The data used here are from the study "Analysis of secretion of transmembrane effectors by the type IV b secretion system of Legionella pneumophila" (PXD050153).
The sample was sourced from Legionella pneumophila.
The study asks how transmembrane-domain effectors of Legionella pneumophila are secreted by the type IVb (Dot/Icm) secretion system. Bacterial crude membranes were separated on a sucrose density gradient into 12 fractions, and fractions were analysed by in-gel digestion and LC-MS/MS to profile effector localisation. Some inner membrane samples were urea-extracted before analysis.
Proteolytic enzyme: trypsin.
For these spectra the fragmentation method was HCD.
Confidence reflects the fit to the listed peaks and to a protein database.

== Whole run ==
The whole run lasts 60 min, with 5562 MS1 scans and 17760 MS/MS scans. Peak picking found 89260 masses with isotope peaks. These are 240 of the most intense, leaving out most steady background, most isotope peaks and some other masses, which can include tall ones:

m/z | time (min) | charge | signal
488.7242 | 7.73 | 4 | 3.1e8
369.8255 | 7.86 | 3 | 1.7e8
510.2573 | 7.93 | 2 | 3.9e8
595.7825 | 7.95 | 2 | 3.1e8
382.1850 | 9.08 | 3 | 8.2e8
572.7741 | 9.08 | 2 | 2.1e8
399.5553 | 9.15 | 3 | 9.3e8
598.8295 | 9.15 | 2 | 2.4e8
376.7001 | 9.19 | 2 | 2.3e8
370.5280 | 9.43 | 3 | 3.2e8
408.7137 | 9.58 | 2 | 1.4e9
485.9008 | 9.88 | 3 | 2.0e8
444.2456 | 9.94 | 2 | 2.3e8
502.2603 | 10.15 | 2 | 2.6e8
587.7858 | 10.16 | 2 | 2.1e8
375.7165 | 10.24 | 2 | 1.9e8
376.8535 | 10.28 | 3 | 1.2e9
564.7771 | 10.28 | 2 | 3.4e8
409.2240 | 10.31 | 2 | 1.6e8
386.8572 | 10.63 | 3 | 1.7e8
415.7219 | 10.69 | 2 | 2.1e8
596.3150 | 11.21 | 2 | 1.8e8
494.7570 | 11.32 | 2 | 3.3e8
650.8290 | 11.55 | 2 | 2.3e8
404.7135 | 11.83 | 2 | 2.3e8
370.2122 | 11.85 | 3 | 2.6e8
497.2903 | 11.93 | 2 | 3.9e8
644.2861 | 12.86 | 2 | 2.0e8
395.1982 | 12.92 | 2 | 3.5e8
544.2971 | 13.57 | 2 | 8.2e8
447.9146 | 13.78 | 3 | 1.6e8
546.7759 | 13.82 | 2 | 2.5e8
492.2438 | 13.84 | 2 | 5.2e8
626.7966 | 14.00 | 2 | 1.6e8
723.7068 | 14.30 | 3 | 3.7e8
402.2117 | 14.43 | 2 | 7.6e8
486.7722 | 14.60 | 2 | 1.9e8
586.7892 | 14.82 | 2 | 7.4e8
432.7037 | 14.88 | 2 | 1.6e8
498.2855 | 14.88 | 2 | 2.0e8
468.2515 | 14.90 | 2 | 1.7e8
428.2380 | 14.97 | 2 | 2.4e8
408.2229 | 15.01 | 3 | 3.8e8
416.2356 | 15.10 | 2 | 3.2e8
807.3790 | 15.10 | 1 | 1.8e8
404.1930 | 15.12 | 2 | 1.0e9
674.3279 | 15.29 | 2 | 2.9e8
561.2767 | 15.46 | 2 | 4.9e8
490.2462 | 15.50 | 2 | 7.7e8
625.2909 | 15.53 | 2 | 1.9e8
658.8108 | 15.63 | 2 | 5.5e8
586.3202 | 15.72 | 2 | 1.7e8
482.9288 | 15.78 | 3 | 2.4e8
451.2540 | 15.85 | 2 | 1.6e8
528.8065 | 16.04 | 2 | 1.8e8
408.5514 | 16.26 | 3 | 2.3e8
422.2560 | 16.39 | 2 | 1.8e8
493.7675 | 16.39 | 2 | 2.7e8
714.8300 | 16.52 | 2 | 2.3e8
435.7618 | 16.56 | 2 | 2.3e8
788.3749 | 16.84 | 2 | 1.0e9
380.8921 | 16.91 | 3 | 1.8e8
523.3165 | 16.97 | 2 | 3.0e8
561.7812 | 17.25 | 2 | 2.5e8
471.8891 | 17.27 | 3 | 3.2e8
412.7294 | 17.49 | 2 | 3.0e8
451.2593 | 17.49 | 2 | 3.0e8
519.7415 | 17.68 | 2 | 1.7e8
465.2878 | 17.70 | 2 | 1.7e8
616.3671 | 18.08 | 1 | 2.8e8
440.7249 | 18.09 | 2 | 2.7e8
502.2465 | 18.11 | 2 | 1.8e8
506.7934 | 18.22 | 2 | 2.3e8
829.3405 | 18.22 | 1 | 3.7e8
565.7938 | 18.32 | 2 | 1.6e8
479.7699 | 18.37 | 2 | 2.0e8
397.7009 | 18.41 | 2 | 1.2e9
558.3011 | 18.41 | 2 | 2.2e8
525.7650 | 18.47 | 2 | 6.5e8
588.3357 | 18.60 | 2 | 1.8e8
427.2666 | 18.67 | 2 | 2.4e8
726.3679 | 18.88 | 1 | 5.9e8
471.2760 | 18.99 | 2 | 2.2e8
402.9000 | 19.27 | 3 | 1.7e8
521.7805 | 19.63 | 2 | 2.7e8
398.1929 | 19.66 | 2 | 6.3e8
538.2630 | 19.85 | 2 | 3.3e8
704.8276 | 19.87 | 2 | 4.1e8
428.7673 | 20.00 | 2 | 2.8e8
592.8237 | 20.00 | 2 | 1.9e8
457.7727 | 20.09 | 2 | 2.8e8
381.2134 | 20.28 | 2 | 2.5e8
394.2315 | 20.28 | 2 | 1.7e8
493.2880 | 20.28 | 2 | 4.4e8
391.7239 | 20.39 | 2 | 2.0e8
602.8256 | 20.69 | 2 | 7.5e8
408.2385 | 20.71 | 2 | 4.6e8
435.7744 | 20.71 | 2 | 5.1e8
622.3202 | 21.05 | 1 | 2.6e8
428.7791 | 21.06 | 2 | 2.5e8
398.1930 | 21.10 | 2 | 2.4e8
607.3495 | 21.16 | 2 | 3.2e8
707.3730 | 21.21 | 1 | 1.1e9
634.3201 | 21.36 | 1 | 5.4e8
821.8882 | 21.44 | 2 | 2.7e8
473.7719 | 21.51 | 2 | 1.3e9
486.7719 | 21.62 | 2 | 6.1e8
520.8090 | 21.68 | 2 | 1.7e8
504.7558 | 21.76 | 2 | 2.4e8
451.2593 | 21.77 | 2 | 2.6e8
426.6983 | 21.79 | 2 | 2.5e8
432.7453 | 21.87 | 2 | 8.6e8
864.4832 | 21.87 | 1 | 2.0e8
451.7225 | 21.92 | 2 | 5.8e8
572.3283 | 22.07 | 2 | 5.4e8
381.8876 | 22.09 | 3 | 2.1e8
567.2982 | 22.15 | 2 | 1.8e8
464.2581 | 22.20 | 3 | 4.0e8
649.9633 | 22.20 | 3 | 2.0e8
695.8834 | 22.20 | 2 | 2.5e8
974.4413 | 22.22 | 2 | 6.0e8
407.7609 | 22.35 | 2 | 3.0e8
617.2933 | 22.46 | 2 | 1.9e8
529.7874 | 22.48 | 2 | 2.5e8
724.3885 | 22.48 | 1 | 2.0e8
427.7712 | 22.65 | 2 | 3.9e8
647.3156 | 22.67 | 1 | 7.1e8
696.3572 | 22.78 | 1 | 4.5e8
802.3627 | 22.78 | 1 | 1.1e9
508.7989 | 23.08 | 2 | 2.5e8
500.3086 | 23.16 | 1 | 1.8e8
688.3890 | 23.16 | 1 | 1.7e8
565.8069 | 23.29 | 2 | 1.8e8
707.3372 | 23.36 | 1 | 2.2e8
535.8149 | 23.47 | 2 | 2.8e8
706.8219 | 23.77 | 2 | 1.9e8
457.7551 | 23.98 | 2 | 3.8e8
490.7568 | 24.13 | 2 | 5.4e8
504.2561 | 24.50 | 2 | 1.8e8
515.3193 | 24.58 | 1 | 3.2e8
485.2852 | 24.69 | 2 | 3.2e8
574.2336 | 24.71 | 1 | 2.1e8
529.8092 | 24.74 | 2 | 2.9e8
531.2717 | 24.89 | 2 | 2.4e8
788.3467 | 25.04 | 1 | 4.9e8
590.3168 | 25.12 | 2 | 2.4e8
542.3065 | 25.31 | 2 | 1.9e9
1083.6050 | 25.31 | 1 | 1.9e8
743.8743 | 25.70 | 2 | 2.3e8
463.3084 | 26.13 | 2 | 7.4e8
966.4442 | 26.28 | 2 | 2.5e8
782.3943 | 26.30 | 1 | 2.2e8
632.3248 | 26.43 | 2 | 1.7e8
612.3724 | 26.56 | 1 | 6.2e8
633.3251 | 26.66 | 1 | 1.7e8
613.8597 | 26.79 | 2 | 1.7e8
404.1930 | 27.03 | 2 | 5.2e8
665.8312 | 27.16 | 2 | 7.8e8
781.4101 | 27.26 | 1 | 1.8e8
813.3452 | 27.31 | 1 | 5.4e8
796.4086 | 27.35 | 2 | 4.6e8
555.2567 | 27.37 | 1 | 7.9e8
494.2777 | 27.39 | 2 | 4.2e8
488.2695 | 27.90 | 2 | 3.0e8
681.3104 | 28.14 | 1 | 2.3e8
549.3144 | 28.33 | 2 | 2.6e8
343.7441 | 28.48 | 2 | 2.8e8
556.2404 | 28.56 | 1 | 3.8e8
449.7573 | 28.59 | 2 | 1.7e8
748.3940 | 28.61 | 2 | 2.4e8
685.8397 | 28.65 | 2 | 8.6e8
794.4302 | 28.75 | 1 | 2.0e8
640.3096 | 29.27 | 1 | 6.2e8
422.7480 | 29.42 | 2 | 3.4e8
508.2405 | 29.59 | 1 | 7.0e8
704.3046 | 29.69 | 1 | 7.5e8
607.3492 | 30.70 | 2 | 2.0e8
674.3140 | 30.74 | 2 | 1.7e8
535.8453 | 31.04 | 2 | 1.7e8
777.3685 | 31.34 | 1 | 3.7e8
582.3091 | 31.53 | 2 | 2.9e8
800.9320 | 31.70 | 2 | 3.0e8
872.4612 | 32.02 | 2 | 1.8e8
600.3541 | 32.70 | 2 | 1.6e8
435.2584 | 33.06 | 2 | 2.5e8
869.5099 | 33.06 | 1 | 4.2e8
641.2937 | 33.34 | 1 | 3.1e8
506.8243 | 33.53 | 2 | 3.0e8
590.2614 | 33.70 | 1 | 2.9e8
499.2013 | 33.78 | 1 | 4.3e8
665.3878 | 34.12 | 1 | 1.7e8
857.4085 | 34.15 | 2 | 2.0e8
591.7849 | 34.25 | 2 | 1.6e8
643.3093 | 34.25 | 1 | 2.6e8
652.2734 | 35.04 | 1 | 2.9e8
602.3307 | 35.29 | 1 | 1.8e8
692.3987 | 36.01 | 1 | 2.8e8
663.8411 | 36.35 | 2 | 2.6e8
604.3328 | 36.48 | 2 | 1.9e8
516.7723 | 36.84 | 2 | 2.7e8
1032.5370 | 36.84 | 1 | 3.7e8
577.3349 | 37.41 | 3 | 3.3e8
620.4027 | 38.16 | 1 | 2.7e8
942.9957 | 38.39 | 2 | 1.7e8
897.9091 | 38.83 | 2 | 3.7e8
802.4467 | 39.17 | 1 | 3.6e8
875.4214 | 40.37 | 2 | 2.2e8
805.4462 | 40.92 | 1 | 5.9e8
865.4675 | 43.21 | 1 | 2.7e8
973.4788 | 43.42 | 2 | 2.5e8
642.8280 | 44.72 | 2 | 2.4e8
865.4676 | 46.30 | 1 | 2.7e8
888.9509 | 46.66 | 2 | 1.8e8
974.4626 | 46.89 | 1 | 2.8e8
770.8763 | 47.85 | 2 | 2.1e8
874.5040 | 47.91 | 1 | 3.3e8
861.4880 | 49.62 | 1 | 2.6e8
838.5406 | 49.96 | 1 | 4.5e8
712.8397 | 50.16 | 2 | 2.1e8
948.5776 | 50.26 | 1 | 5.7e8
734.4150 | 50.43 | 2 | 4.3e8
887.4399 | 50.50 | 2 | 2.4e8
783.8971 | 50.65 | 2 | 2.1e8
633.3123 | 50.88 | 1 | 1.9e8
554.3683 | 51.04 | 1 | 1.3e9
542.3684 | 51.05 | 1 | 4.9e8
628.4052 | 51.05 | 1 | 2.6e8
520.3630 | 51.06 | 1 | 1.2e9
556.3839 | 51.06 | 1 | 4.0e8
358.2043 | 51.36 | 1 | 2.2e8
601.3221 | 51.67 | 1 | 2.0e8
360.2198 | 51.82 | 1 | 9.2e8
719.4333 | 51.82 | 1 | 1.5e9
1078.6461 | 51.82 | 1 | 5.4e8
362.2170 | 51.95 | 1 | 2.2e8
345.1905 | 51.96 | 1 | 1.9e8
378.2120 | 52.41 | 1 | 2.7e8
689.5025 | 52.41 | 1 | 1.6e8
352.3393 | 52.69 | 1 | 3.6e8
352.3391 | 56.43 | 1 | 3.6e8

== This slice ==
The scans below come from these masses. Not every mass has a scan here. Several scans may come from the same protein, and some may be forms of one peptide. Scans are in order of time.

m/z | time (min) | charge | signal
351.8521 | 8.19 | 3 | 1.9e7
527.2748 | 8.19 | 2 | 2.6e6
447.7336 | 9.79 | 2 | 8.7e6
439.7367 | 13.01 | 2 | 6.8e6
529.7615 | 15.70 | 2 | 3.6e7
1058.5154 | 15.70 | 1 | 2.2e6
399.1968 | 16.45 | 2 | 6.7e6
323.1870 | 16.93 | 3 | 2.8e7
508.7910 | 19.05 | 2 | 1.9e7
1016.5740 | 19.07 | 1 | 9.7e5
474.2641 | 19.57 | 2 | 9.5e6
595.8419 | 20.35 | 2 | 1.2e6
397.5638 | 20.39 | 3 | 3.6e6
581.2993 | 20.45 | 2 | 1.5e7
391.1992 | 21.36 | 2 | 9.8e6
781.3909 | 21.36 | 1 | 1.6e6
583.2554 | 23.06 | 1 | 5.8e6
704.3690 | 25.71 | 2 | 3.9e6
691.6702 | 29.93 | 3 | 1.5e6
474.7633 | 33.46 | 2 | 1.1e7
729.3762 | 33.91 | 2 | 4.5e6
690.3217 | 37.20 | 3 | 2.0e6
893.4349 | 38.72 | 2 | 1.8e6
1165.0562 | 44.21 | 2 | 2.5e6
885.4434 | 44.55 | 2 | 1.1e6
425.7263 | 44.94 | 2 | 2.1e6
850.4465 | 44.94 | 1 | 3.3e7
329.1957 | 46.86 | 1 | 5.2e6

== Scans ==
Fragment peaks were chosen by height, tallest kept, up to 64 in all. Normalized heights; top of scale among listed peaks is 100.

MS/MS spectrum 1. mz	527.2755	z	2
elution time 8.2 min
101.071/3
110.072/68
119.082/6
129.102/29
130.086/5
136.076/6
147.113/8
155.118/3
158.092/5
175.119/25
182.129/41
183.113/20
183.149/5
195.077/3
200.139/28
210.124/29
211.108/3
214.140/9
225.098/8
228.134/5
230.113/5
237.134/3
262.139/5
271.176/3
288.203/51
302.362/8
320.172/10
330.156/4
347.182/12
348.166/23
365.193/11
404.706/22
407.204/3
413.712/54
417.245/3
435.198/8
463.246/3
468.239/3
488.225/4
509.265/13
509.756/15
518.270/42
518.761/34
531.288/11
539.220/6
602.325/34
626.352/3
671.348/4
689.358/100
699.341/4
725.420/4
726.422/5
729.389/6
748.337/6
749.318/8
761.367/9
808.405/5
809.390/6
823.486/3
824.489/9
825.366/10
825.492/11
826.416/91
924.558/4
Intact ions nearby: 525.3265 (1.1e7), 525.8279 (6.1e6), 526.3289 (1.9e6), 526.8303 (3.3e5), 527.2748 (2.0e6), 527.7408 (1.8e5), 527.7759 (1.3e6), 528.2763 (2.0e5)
Fragment matches: 101.071 [a1], 110.072 [H immonium], 158.092 [y1-NH3], 175.119 [y1], 200.139 [a2], 210.124 [b2-H2O], 211.108 [b2-NH3], 225.098 [internal-HS], 228.134 [b2], 237.134 [internal-VH], 271.176 [y2-NH3], 288.203 [y2], 347.182 [b3-H2O], 348.166 [b3-NH3], 365.193 [b3], 404.706 [y7-H2O²⁺], 413.712 [y7²⁺], 417.245 [y3], 435.198 [b4-NH3], 463.246 [y8²⁺], 518.270 [prec-H2O²⁺], 518.761 [prec-NH3²⁺], 531.288 [y4], 602.325 [y5], 671.348 [y6-H2O], 689.358 [y6], 748.337 [b7-H2O], 749.318 [b7-NH3], 808.405 [y7-H2O], 809.390 [y7-NH3], 826.416 [y7]
Call: QVHSANELR 99%
Protein: NAD(P) transhydrogenase subunit beta (pntB, Q5ZX58)

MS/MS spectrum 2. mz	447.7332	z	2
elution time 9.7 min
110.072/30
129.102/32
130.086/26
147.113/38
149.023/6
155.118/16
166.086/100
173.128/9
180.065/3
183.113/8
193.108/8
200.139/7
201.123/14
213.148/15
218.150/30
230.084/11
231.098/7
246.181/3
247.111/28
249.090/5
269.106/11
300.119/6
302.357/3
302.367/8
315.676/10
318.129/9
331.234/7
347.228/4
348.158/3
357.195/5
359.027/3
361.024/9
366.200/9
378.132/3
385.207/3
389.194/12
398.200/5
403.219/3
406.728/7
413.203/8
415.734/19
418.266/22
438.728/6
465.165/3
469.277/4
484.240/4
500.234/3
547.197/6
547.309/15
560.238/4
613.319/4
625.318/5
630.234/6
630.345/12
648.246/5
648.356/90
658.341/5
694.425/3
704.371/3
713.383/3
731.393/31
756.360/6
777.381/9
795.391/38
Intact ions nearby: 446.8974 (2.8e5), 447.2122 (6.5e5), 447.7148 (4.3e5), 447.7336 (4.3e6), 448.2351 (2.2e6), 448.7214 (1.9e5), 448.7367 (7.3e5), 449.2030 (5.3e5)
Fragment matches: 129.102 [y1-H2O], 130.086 [y1-NH3], 147.113 [y1], 183.113 [b2-CH4SO], 200.139 [y2-H2O], 201.123 [y2-NH3], 218.150 [y2], 231.098 [internal-TE], 247.111 [b2], 249.090 [internal-M(ox)T], 300.119 [internal-TES-H2O], 315.676 [y6-H2O²⁺], 318.129 [internal-TES], 331.234 [y3], 348.158 [b3], 366.200 [y7-CH4SO²⁺], 378.132 [internal-M(ox)TE], 389.194 [y7-H2O²⁺], 398.200 [y7²⁺], 413.203 [b4-CH4SO], 415.734 [prec-CH4SO²⁺], 418.266 [y4], 438.728 [prec-H2O²⁺], 465.165 [internal-M(ox)TES], 500.234 [b5-CH4SO], 547.309 [y5], 613.319 [b6-CH4SO], 630.345 [y6-H2O], 648.356 [y6], 731.393 [y7-CH4SO], 777.381 [y7-H2O], 795.391 [y7]
Call: VM(ox)TESIAK 99%
Protein: NAD(P) transhydrogenase subunit beta (pntB, Q5ZX58)

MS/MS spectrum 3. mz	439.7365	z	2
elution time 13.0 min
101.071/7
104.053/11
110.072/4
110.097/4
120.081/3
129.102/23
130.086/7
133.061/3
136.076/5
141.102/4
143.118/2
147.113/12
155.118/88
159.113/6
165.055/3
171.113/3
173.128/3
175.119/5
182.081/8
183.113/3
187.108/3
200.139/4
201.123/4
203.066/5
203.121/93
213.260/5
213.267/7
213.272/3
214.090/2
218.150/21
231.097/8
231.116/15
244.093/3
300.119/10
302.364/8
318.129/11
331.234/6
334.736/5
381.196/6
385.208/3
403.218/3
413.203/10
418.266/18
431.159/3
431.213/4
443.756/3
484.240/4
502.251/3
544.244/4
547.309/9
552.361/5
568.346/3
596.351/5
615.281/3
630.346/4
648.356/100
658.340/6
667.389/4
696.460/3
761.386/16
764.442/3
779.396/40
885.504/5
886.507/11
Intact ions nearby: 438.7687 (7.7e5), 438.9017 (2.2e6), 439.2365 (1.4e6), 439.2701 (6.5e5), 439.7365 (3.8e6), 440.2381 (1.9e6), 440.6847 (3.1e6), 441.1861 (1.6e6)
Compared with scan 2, this peptide measures about 15.99 Da lighter. Recurring here: scan 2's y1, y2, y3, y4, y5 and y6. Moved by the same mass: scan 2's b2 to 231.116, y7 to 779.396.
Fragment matches: 104.053 [M immonium], 129.102 [y1-H2O], 130.086 [y1-NH3], 147.113 [y1], 200.139 [y2-H2O], 201.123 [y2-NH3], 203.121 [a2], 218.150 [y2], 231.097 [internal-TE], 231.116 [b2], 300.119 [internal-TES-H2O], 318.129 [internal-TES], 331.234 [y3], 381.196 [y7-H2O²⁺], 418.266 [y4], 431.213 [internal-TESI], 547.309 [y5], 630.346 [y6-H2O], 648.356 [y6], 761.386 [y7-H2O], 779.396 [y7]
Call: VMTESIAK 99%
Protein: NAD(P) transhydrogenase subunit beta (pntB, Q5ZX58)

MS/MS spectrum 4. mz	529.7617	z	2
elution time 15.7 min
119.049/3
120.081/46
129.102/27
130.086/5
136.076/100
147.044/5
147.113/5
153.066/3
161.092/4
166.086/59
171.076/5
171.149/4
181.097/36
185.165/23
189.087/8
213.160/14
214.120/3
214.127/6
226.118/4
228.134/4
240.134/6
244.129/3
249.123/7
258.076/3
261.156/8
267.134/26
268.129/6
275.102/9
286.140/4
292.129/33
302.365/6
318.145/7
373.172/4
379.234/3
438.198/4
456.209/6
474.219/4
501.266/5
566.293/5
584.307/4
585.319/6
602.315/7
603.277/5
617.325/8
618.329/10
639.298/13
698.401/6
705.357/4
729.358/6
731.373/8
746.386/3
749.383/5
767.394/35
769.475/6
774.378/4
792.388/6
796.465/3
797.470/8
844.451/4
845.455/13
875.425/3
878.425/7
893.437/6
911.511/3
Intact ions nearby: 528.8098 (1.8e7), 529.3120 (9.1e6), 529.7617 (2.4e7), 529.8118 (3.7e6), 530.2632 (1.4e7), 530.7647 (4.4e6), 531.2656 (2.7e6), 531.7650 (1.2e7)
Fragment matches: 120.081 [F immonium], 136.076 [Y immonium], 161.092 [internal-ST-CO], 166.086 [y1], 171.076 [internal-ST-H2O], 189.087 [internal-ST], 249.123 [y2-H2O], 267.134 [y2], 268.129 [internal-PST-H2O], 275.102 [b2-NH3], 286.140 [internal-PST], 292.129 [b2], 373.172 [internal-PSTS], 474.219 [internal-PSTST], 639.298 [y6], 705.357 [b6], 749.383 [y7-H2O], 767.394 [y7], 774.378 [b7-H2O], 792.388 [b7], 875.425 [b8-H2O], 878.425 [y8-NH3], 893.437 [b8]
Call: YQKPSTSTF 99%
Protein: Lipoprotein (lssA, Q83XL0)

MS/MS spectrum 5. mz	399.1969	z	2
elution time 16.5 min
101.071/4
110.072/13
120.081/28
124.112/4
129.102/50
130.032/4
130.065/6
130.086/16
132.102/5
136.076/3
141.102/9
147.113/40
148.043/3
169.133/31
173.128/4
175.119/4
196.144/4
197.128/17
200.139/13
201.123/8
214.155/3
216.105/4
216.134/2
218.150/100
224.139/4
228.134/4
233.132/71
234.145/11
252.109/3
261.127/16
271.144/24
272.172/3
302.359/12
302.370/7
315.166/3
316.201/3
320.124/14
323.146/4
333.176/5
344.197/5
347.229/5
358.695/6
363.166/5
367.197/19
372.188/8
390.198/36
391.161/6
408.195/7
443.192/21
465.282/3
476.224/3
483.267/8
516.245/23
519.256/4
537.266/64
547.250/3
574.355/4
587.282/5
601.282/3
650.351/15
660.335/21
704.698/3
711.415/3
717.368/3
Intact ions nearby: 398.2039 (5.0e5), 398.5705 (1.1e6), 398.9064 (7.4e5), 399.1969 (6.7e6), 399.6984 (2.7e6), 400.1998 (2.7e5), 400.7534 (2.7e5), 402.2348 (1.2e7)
Fragment matches: 120.081 [F immonium], 129.102 [y1-H2O], 130.086 [y1-NH3], 147.113 [y1], 197.128 [b2-CH4SO], 200.139 [y2-H2O], 201.123 [y2-NH3], 218.150 [y2], 233.132 [a2], 261.127 [b2], 315.166 [y3-H2O], 320.124 [internal-FGD], 333.176 [y3], 344.197 [b3-CH4SO], 367.197 [prec-CH4SO²⁺], 372.188 [y4-H2O], 390.198 [y4], 391.161 [internal-FGDA], 408.195 [b3], 516.245 [b5-CH4SO], 519.256 [y5-H2O], 537.266 [y5], 587.282 [b6-CH4SO], 650.351 [y6]
Call: M(ox)LFGDAK 99%
Protein: NAD(P) transhydrogenase subunit beta (pntB, Q5ZX58)

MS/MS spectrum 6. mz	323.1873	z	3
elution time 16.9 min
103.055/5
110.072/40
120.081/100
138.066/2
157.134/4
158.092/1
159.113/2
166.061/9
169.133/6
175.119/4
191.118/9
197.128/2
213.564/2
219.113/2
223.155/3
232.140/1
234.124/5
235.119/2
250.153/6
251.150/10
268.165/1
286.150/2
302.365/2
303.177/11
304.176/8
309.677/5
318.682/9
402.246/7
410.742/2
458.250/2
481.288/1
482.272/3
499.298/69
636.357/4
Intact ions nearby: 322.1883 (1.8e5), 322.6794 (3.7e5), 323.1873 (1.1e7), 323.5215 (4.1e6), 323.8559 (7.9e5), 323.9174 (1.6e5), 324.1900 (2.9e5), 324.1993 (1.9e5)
Fragment matches: 110.072 [H immonium], 120.081 [F immonium], 158.092 [y1-NH3], 169.133 [internal-PV-CO], 175.119 [y1], 191.118 [a2], 197.128 [internal-PV], 219.113 [b2], 223.155 [internal-IH-CO], 232.140 [y2], 235.119 [internal-HP], 250.153 [y5²⁺], 251.150 [internal-IH], 268.165 [internal-PVA], 286.150 [y3-NH3], 303.177 [y3], 318.682 [y6²⁺], 402.246 [y4], 410.742 [y8²⁺], 482.272 [y5-NH3], 499.298 [y5], 636.357 [y6]
Call: FAIHPVAGR 99%
Protein: NAD(P) transhydrogenase subunit beta (pntB, Q5ZX58)

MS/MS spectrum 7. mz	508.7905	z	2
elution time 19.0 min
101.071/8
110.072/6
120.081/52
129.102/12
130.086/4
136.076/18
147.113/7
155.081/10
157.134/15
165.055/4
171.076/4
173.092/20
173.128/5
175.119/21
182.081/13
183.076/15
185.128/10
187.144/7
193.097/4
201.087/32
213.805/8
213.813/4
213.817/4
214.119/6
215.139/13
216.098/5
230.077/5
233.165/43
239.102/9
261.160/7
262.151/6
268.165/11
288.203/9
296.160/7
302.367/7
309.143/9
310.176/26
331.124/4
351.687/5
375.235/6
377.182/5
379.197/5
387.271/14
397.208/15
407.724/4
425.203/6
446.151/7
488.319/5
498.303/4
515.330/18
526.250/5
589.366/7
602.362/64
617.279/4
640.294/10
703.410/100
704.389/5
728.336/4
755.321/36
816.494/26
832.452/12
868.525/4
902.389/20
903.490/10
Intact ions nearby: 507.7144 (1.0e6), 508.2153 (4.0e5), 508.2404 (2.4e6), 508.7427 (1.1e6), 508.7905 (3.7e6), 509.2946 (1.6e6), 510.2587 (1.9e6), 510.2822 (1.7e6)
Fragment matches: 101.071 [Q immonium], 157.134 [internal-AI-CO], 173.092 [a2], 175.119 [y1], 183.076 [b2-H2O], 185.128 [internal-AI], 187.144 [internal-IT-CO], 201.087 [b2], 215.139 [internal-IT], 216.098 [internal-SQ], 288.203 [y2], 296.160 [b3-H2O], 387.271 [y3], 397.208 [b4-H2O], 498.303 [y4-NH3], 515.330 [y4], 602.362 [y5], 703.410 [y6], 816.494 [y7]
Call: EAITSQVIR 99%
Protein: Protein-export protein SecB (secB, Q5ZT57)

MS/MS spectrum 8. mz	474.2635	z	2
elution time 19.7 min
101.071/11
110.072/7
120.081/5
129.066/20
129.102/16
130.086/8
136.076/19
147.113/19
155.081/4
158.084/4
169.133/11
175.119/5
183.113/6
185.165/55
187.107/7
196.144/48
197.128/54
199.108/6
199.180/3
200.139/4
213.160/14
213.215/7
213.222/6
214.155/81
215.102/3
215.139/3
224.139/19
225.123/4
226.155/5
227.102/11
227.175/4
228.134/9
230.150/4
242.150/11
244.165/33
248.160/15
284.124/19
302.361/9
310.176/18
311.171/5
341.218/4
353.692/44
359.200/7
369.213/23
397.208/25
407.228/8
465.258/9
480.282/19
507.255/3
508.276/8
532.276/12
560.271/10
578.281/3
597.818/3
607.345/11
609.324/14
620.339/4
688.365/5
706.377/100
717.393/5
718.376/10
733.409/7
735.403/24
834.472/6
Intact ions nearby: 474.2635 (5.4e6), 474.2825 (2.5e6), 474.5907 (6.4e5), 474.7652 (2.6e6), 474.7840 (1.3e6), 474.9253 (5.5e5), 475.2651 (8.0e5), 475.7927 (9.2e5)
Fragment matches: 101.071 [a1], 129.102 [y1-H2O], 130.086 [y1-NH3], 136.076 [Y immonium], 147.113 [y1], 199.108 [internal-PE-CO], 214.155 [a2], 224.139 [b2-H2O], 225.123 [b2-NH3], 227.102 [internal-PE], 242.150 [b2], 284.124 [internal-PEG], 310.176 [y2], 353.692 [y6²⁺], 397.208 [internal-IPEG], 465.258 [prec-H2O²⁺], 480.282 [y4], 507.255 [b5-H2O], 560.271 [internal-PEGIY], 609.324 [y5], 620.339 [b6-H2O], 688.365 [y6-H2O], 706.377 [y6]
Call: QIPEGIYK 98%
Protein: Lipoprotein (lssA, Q83XL0)

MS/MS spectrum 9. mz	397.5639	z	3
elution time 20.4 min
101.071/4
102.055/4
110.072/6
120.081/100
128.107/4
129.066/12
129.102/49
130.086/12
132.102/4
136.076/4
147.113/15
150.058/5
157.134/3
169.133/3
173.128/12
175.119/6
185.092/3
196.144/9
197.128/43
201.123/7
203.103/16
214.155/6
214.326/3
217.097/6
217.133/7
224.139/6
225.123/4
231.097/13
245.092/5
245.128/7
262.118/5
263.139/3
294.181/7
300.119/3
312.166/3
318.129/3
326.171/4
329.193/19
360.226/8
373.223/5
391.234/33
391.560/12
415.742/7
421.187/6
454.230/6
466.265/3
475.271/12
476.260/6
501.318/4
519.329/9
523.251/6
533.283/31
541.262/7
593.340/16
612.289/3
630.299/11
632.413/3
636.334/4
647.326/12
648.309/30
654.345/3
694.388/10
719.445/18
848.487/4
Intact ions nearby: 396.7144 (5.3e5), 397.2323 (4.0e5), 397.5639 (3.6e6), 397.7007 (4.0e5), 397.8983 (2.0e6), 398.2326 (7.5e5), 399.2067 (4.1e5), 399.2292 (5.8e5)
Fragment matches: 101.071 [a1], 102.055 [E immonium], 120.081 [F immonium], 129.102 [y1-H2O], 130.086 [y1-NH3], 147.113 [y1], 173.128 [internal-SL-CO], 201.123 [internal-SL], 203.103 [internal-TE-CO], 214.155 [a2], 217.133 [internal-PF-CO], 224.139 [b2-H2O], 225.123 [b2-NH3], 231.097 [internal-TE], 245.128 [internal-PF], 294.181 [y2], 300.119 [internal-TES-H2O], 318.129 [internal-TES], 326.171 [b3-NH3], 360.226 [y6²⁺], 373.223 [y3-H2O], 391.234 [y3], 391.560 [prec-H2O³⁺], 415.742 [y7-H2O²⁺], 454.230 [b4-H2O], 466.265 [y8-H2O²⁺], 475.271 [y8²⁺], 501.318 [y4-H2O], 519.329 [y4], 541.262 [b5-H2O], 632.413 [y5], 654.345 [b6-H2O], 719.445 [y6], 848.487 [y7]
Call: QITESLKPFK 99%
Protein: Lipoprotein (lssA, Q83XL0)

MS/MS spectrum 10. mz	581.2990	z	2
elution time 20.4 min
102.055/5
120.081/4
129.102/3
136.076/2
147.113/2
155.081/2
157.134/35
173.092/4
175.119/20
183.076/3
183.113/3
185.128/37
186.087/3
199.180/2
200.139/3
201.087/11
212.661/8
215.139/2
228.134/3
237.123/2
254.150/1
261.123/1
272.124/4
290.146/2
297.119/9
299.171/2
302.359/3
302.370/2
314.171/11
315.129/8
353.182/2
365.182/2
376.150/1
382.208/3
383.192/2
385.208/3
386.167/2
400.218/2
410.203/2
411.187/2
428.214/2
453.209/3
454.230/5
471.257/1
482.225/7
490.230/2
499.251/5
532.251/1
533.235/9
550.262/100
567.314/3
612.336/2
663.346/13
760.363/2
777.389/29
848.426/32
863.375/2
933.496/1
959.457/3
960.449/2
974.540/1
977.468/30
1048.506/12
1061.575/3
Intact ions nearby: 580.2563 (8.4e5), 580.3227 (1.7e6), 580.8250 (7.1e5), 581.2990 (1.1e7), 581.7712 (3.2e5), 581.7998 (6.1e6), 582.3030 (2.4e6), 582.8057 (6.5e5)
Fragment matches: 102.055 [E immonium], 136.076 [Y immonium], 157.134 [a2], 173.092 [internal-AE-CO], 175.119 [y1], 183.076 [internal-AE-H2O], 185.128 [b2], 186.087 [internal-AN], 200.139 [internal-NI-CO], 201.087 [internal-AE], 228.134 [internal-NI], 261.123 [internal-PY], 272.124 [internal-AEA], 290.146 [y2], 297.119 [internal-EAN-H2O], 299.171 [internal-ANI], 314.171 [b3], 315.129 [internal-EAN], 376.150 [internal-PYD], 385.208 [b4], 386.167 [internal-AEAN], 428.214 [internal-EANI], 453.209 [y3], 471.257 [a5], 482.225 [b5-NH3], 499.251 [b5], 532.251 [y4-H2O], 533.235 [y4-NH3], 550.262 [y4], 612.336 [b6], 663.346 [y5], 760.363 [y6-NH3], 777.389 [y6], 848.426 [y7], 959.457 [y8-H2O], 960.449 [y8-NH3], 977.468 [y8], 1048.506 [y9]
Call: LAEANIPYDR 99%
Protein: NAD(P) transhydrogenase subunit beta (pntB, Q5ZX58)

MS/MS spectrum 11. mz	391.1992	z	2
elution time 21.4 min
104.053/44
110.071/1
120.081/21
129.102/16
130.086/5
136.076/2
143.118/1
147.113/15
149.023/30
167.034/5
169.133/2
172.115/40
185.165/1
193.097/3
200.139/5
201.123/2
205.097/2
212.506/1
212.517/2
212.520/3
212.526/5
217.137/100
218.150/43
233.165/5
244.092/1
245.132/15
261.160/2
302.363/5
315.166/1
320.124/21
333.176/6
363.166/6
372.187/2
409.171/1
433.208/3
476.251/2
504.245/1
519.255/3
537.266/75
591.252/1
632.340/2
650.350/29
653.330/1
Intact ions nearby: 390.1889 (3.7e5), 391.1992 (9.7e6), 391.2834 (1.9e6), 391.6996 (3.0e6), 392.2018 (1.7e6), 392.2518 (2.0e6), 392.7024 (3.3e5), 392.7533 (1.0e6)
Relative to scan 5, the neutral mass is about 16.00 Da lighter. Recurring here: that scan's y1, y2, y3, y5 and y6. Shifted by that mass: that scan's b2 to 245.132.
Fragment matches: 104.053 [M immonium], 120.081 [F immonium], 129.102 [y1-H2O], 130.086 [y1-NH3], 147.113 [y1], 200.139 [y2-H2O], 201.123 [y2-NH3], 205.097 [internal-FG], 217.137 [a2], 218.150 [y2], 233.165 [internal-LF-CO], 244.092 [internal-GDA], 245.132 [b2], 261.160 [internal-LF], 315.166 [y3-H2O], 320.124 [internal-FGD], 333.176 [y3], 372.187 [y4-H2O], 433.208 [internal-LFGD], 519.255 [y5-H2O], 537.266 [y5], 632.340 [y6-H2O], 650.350 [y6]
Call: MLFGDAK 99%
Protein: NAD(P) transhydrogenase subunit beta (pntB, Q5ZX58)

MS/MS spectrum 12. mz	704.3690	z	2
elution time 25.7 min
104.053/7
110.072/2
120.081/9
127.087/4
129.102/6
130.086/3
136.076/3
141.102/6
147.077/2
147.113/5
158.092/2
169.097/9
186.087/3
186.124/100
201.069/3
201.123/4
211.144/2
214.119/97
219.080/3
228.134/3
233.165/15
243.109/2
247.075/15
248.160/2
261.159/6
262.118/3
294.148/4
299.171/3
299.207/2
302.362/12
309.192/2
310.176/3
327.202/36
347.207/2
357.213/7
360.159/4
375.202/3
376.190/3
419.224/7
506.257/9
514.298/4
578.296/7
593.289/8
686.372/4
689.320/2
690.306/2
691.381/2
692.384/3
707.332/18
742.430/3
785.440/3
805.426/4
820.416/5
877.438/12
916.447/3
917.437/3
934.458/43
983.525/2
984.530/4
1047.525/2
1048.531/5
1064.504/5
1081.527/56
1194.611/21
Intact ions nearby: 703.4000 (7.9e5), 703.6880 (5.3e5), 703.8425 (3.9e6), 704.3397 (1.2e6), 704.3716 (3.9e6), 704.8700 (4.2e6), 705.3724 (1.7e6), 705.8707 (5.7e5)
Fragment matches: 120.081 [F immonium], 129.102 [y1-H2O], 130.086 [y1-NH3], 147.113 [y1], 186.124 [a2], 214.119 [b2], 228.134 [internal-IN], 233.165 [internal-IF-CO], 248.160 [y2], 261.159 [internal-IF], 262.118 [internal-FGG], 299.207 [a3], 309.192 [b3-H2O], 310.176 [b3-NH3], 327.202 [b3], 375.202 [internal-IFGG], 419.224 [y4], 506.257 [y5], 593.289 [y6], 689.320 [y7-H2O], 690.306 [y7-NH3], 707.332 [y7], 820.416 [y8], 877.438 [y9], 916.447 [y10-H2O], 917.437 [y10-NH3], 934.458 [y10], 1064.504 [y11-NH3], 1081.527 [y11], 1194.611 [y12]
Call: NVIFGGINSSGNTK 99%
Protein: NAD(P) transhydrogenase subunit beta (pntB, Q5ZX58)

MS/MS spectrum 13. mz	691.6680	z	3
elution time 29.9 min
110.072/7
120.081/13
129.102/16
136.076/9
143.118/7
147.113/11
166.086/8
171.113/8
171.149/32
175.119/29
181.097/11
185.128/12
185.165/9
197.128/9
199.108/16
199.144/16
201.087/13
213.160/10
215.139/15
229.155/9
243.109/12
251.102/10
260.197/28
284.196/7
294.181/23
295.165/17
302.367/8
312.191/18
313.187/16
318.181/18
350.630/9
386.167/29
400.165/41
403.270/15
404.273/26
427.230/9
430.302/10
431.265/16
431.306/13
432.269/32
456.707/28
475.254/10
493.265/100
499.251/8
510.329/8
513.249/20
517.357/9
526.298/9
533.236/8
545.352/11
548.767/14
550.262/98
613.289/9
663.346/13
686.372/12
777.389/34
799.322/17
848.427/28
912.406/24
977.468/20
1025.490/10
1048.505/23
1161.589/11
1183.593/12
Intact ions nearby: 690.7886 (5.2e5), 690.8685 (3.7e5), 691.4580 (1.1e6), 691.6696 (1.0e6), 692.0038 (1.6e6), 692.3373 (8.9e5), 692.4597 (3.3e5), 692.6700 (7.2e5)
Against scan 10, this peptide measures about 911.40 Da heavier. The peaks in common include scan 10's y1, y4, y5, y6, y7, y8 and y9.
Fragment matches: 110.072 [H immonium], 136.076 [Y immonium], 175.119 [y1], 181.097 [b2-CH4SO], 350.630 [b6²⁺], 386.167 [internal-AEAN], 400.165 [b7²⁺], 456.707 [b8²⁺], 513.249 [b9²⁺], 533.236 [y4-NH3], 548.767 [b10²⁺], 550.262 [y4], 613.289 [b11²⁺], 663.346 [y5], 777.389 [y6], 799.322 [b7], 848.427 [y7], 912.406 [b8], 977.468 [y8], 1025.490 [b9], 1048.505 [y9], 1161.589 [y10]
Call: M(ox)PGHM(ox)NVLLAEANIPYDR 95%
Protein: NAD(P) transhydrogenase subunit beta (pntB, Q5ZX58)

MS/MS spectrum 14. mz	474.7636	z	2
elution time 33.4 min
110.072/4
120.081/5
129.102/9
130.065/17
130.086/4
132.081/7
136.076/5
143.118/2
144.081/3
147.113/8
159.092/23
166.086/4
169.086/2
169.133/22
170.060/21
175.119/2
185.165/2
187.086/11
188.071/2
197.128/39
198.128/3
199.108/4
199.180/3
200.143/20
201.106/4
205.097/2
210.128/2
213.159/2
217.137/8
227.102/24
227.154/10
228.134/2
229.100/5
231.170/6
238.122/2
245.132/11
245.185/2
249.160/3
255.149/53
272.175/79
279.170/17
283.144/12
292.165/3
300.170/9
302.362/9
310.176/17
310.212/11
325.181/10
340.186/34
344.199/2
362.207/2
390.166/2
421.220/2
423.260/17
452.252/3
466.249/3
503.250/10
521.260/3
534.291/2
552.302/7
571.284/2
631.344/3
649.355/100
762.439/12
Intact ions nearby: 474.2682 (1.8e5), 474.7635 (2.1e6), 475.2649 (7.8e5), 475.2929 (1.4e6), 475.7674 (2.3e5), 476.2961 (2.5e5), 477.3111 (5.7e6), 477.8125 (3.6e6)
Fragment matches: 129.102 [y1-H2O], 130.086 [y1-NH3], 136.076 [Y immonium], 147.113 [y1], 159.092 [W immonium], 199.108 [internal-PE-CO], 227.102 [internal-PE], 272.175 [a2], 292.165 [y2-H2O], 300.170 [b2], 310.176 [y2], 325.181 [y5²⁺], 340.186 [internal-LPE], 423.260 [y3], 466.249 [prec-NH3²⁺], 503.250 [internal-PELY], 534.291 [y4-H2O], 552.302 [y4], 631.344 [y5-H2O], 649.355 [y5], 762.439 [y6]
Call: WLPELYK 99%
Protein: Lipoprotein (lssA, Q83XL0)

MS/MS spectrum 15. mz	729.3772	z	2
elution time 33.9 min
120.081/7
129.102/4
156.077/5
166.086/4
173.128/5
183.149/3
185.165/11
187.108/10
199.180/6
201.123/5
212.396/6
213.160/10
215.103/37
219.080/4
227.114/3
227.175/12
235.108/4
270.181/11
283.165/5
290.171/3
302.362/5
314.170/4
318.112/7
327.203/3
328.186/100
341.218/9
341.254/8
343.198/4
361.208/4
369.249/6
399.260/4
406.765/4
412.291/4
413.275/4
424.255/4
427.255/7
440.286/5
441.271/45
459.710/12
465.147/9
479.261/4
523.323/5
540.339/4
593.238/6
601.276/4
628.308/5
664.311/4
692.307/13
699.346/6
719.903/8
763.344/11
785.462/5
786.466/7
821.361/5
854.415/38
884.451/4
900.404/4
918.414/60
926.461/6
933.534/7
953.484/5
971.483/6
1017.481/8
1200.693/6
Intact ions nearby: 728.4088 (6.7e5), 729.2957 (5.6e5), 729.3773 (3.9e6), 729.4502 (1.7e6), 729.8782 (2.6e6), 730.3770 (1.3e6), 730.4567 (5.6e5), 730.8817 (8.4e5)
Fragment matches: 156.077 [y1], 185.165 [internal-VI-CO], 187.108 [a2], 199.180 [internal-II-CO], 213.160 [internal-VI], 215.103 [b2], 219.080 [internal-M(ox)A], 227.114 [y2], 227.175 [internal-II], 328.186 [b3], 413.275 [a4], 441.271 [b4], 459.710 [y9²⁺], 540.339 [b5], 593.238 [internal-PGYGM(ox)A], 601.276 [y6], 821.361 [y8], 854.415 [y9-CH4SO], 918.414 [y9], 953.484 [y10-CH4SO], 1017.481 [y10]
Call: DVIIVPGYGM(ox)AVAH 99%
Protein: NAD(P) transhydrogenase subunit beta (pntB, Q5ZX58)

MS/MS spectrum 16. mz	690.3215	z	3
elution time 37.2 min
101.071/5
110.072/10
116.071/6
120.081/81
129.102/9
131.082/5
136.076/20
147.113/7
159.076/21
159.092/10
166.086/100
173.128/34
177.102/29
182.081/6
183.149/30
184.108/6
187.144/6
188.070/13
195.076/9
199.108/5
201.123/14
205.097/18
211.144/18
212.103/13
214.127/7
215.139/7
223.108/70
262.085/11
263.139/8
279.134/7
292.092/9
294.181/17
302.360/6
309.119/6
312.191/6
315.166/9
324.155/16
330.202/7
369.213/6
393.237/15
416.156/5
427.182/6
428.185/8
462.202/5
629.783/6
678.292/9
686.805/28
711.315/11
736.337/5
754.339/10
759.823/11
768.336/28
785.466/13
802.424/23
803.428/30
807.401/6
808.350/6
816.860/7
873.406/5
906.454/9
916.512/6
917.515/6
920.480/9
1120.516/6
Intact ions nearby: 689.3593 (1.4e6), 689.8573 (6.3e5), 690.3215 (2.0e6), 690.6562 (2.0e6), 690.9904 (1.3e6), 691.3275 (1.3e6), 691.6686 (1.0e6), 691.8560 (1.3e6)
Fragment matches: 101.071 [Q immonium], 110.072 [H immonium], 120.081 [F immonium], 131.082 [internal-TG-CO], 136.076 [Y immonium], 159.076 [internal-TG], 159.092 [W immonium], 166.086 [y1], 183.149 [internal-PL-CO], 184.108 [a2], 187.144 [internal-LT-CO], 195.076 [b2-NH3], 205.097 [y2-H2O], 211.144 [internal-PL], 212.103 [b2], 215.139 [internal-LT], 223.108 [y2], 294.181 [internal-PLT-H2O], 309.119 [b3-NH3], 312.191 [internal-PLT], 324.155 [y3], 369.213 [internal-PLTG], 416.156 [internal-HDY], 678.292 [b11-NH3²⁺], 686.805 [b11²⁺], 759.823 [b12-NH3²⁺], 768.336 [b12²⁺], 808.350 [b13-NH3²⁺], 816.860 [b13²⁺], 873.406 [b14²⁺], 1120.516 [b9]
Call: NPNQEWTHIHDYPLTGF 99%
Protein: Lipoprotein (lssA, Q83XL0)

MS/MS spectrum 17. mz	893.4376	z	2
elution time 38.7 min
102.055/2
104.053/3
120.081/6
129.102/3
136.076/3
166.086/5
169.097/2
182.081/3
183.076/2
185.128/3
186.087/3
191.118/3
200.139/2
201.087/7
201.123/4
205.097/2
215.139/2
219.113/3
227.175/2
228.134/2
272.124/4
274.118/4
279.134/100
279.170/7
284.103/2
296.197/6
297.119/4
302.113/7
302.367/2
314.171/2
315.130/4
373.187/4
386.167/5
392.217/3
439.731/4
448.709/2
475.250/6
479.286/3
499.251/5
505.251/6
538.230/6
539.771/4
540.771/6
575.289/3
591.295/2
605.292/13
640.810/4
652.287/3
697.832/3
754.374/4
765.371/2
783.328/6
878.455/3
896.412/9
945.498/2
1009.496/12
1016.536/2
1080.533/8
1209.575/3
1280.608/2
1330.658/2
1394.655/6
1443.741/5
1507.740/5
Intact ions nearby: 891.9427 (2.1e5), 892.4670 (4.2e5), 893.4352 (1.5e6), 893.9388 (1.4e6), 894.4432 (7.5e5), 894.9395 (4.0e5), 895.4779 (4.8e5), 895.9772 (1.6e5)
Fragment matches: 102.055 [E immonium], 104.053 [M immonium], 136.076 [Y immonium], 182.081 [y1], 183.076 [internal-AE-H2O], 185.128 [internal-LA], 186.087 [internal-AN], 200.139 [internal-NI-CO], 201.087 [internal-AE], 227.175 [internal-LL], 228.134 [internal-NI], 272.124 [internal-AEA], 274.118 [a3], 279.134 [y2], 284.103 [b3-H2O], 297.119 [internal-EAN-H2O], 302.113 [b3], 314.171 [internal-LAE], 315.130 [internal-EAN], 386.167 [internal-AEAN], 392.217 [y3], 448.709 [b8²⁺], 505.251 [b9²⁺], 540.771 [b10²⁺], 605.292 [b11²⁺], 640.810 [b12²⁺], 697.832 [b13²⁺], 754.374 [b14²⁺], 783.328 [b7], 896.412 [b8], 945.498 [b9-CH4SO], 1009.496 [b9], 1016.536 [b10-CH4SO], 1080.533 [b10], 1209.575 [b11], 1280.608 [b12], 1330.658 [b13-CH4SO], 1394.655 [b13], 1443.741 [b14-CH4SO], 1507.740 [b14]
Call: M(ox)PGHMNVLLAEANIPY 85% / MPGHM(ox)NVLLAEANIPY 10%
The fragments leave the site open.
Protein: NAD(P) transhydrogenase subunit beta (pntB, Q5ZX58)

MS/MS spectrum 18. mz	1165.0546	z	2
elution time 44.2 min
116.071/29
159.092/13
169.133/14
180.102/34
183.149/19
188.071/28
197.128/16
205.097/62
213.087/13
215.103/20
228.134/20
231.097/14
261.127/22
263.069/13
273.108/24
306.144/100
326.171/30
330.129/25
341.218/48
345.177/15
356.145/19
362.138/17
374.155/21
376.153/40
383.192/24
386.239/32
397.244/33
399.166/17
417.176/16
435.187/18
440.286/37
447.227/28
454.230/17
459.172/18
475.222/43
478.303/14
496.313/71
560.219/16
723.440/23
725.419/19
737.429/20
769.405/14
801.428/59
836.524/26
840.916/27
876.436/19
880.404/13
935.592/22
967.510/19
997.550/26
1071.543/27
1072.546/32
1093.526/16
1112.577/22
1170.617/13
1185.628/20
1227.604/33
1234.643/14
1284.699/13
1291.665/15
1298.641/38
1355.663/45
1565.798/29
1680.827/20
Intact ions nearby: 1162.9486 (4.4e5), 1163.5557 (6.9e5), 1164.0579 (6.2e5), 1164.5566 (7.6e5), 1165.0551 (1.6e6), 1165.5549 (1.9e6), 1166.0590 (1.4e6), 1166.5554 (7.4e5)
Fragment matches: 306.144 [a3], 386.239 [y4], 417.176 [b4-H2O], 435.187 [b4], 1072.546 [y11], 1185.628 [y12], 1284.699 [y13]
Call: DFATC(cam)DVAYVIGAN(deam)DITNPAAK as its M+2 isotope 25% / DFATC(cam)DVAYVIGANDITN(deam)PAAK as its M+2 isotope 20% / DFATC(cam)DVAYVIGANDITNPAAK as its M+3 isotope 5%
Either deamidation, or the instrument picked a heavier isotope.
Protein: NAD(P) transhydrogenase subunit beta (pntB, Q5ZX58), if the peptide is right

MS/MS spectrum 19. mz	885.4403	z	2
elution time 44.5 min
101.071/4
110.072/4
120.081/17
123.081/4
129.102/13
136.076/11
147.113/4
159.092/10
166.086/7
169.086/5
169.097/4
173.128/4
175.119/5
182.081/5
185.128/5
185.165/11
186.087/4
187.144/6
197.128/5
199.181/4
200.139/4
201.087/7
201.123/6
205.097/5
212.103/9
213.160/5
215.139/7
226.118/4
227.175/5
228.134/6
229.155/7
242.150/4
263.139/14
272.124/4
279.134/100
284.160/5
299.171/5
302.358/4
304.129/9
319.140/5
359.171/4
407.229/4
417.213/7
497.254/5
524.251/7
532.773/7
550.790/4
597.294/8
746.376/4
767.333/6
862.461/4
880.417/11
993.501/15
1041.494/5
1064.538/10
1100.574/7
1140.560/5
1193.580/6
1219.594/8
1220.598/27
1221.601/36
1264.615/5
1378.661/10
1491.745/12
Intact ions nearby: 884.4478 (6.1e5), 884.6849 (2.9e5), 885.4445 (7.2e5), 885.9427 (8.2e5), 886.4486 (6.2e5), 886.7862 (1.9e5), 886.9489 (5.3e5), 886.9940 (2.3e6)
Relative to scan 17, this peptide measures about 15.99 Da lighter. Shared peaks include that scan's y1 and y2. Shifted by that mass, divided by the ion's charge: that scan's b7 to 767.333, b8 to 880.417, b9 to 993.501, b9²⁺ to 497.254, b10 to 1064.538.
Fragment matches: 110.072 [H immonium], 136.076 [Y immonium], 182.081 [y1], 185.128 [internal-LA], 185.165 [internal-VL-CO], 186.087 [internal-AN], 199.181 [internal-LL-CO], 200.139 [internal-NI-CO], 201.087 [internal-AE], 213.160 [internal-VL], 227.175 [internal-LL], 228.134 [internal-NI], 272.124 [internal-AEA], 279.134 [y2], 299.171 [internal-ANI], 497.254 [b9²⁺], 532.773 [b10²⁺], 597.294 [b11²⁺], 746.376 [b14²⁺], 767.333 [b7], 880.417 [b8], 993.501 [b9], 1064.538 [b10], 1193.580 [b11], 1264.615 [b12], 1378.661 [b13], 1491.745 [b14]
Call: MPGHMNVLLAEANIPY 99%
Protein: NAD(P) transhydrogenase subunit beta (pntB, Q5ZX58)

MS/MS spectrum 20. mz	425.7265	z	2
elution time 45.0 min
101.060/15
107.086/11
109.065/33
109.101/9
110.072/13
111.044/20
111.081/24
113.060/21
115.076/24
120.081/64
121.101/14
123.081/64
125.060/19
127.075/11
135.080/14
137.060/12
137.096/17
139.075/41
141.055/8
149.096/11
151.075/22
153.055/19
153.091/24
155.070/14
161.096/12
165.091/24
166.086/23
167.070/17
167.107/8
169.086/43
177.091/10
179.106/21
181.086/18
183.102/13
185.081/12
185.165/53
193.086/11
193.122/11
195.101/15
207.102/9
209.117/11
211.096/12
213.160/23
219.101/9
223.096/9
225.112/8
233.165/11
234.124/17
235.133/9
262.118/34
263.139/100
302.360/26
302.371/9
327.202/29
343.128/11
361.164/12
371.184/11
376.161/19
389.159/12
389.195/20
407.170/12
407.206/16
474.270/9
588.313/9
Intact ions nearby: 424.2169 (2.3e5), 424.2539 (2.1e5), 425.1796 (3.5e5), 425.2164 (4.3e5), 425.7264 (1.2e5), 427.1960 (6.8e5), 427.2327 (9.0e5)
Fragment matches: 120.081 [F immonium], 166.086 [y1], 185.165 [a2], 213.160 [b2], 263.139 [y2], 327.202 [b3], 376.161 [internal-NFN], 474.270 [b4], 588.313 [b5]
Call: LVNFNPF 95%
Protein: Lipoprotein (lssA, Q83XL0)

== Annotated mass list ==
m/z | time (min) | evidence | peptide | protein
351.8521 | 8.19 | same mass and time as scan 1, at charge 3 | QVHSANELR | pntB
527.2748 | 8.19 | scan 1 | QVHSANELR | pntB
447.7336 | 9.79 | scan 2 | VM(ox)TESIAK | pntB
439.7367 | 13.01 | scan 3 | VMTESIAK | pntB
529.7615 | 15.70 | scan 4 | YQKPSTSTF | lssA
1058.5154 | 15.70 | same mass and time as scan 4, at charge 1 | YQKPSTSTF | lssA
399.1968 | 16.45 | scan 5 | M(ox)LFGDAK | pntB
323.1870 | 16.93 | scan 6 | FAIHPVAGR | pntB
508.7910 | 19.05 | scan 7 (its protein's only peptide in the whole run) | EAITSQVIR | secB (rests on one peptide)
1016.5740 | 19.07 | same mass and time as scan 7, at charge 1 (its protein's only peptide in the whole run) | EAITSQVIR | secB (rests on one peptide)
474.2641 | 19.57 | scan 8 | QIPEGIYK | lssA
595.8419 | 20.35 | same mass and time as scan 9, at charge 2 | QITESLKPFK | lssA
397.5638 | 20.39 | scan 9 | QITESLKPFK | lssA
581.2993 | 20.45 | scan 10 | LAEANIPYDR | pntB
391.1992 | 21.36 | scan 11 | MLFGDAK | pntB
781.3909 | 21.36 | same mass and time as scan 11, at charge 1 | MLFGDAK | pntB
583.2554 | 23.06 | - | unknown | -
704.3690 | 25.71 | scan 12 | NVIFGGINSSGNTK | pntB
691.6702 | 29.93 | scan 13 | M(ox)PGHM(ox)NVLLAEANIPYDR | pntB
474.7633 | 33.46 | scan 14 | WLPELYK | lssA
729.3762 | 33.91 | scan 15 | DVIIVPGYGM(ox)AVAH | pntB
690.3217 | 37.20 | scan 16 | NPNQEWTHIHDYPLTGF | lssA
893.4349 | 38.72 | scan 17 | M(ox)PGHMNVLLAEANIPY (site uncertain) | pntB
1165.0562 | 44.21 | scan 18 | DFATC(cam)DVAYVIGAN(deam)DITNPAAK as its M+2 isotope (only a guess) | pntB, if the peptide is right
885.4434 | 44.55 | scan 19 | MPGHMNVLLAEANIPY | pntB
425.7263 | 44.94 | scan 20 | LVNFNPF | lssA
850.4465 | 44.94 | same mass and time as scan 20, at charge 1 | LVNFNPF | lssA
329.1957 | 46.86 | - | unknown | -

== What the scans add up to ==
- Scans 1, 2, 3, 5, 6, 10, 11, 12, 13, 15, 17 and 19: 9 peptides of NAD(P) transhydrogenase subunit beta (pntB, Q5ZX58). These scans cover residues 275-297, 316-329, 350-376 and 454-468 of its 473 residues. Scan 18 may belong here too.
- Scans 4, 8, 9, 14, 16 and 20: 6 peptides of Lipoprotein (lssA, Q83XL0). These scans cover residues 87-103, 117-131, 208-216 and 221-237 of its 243 residues.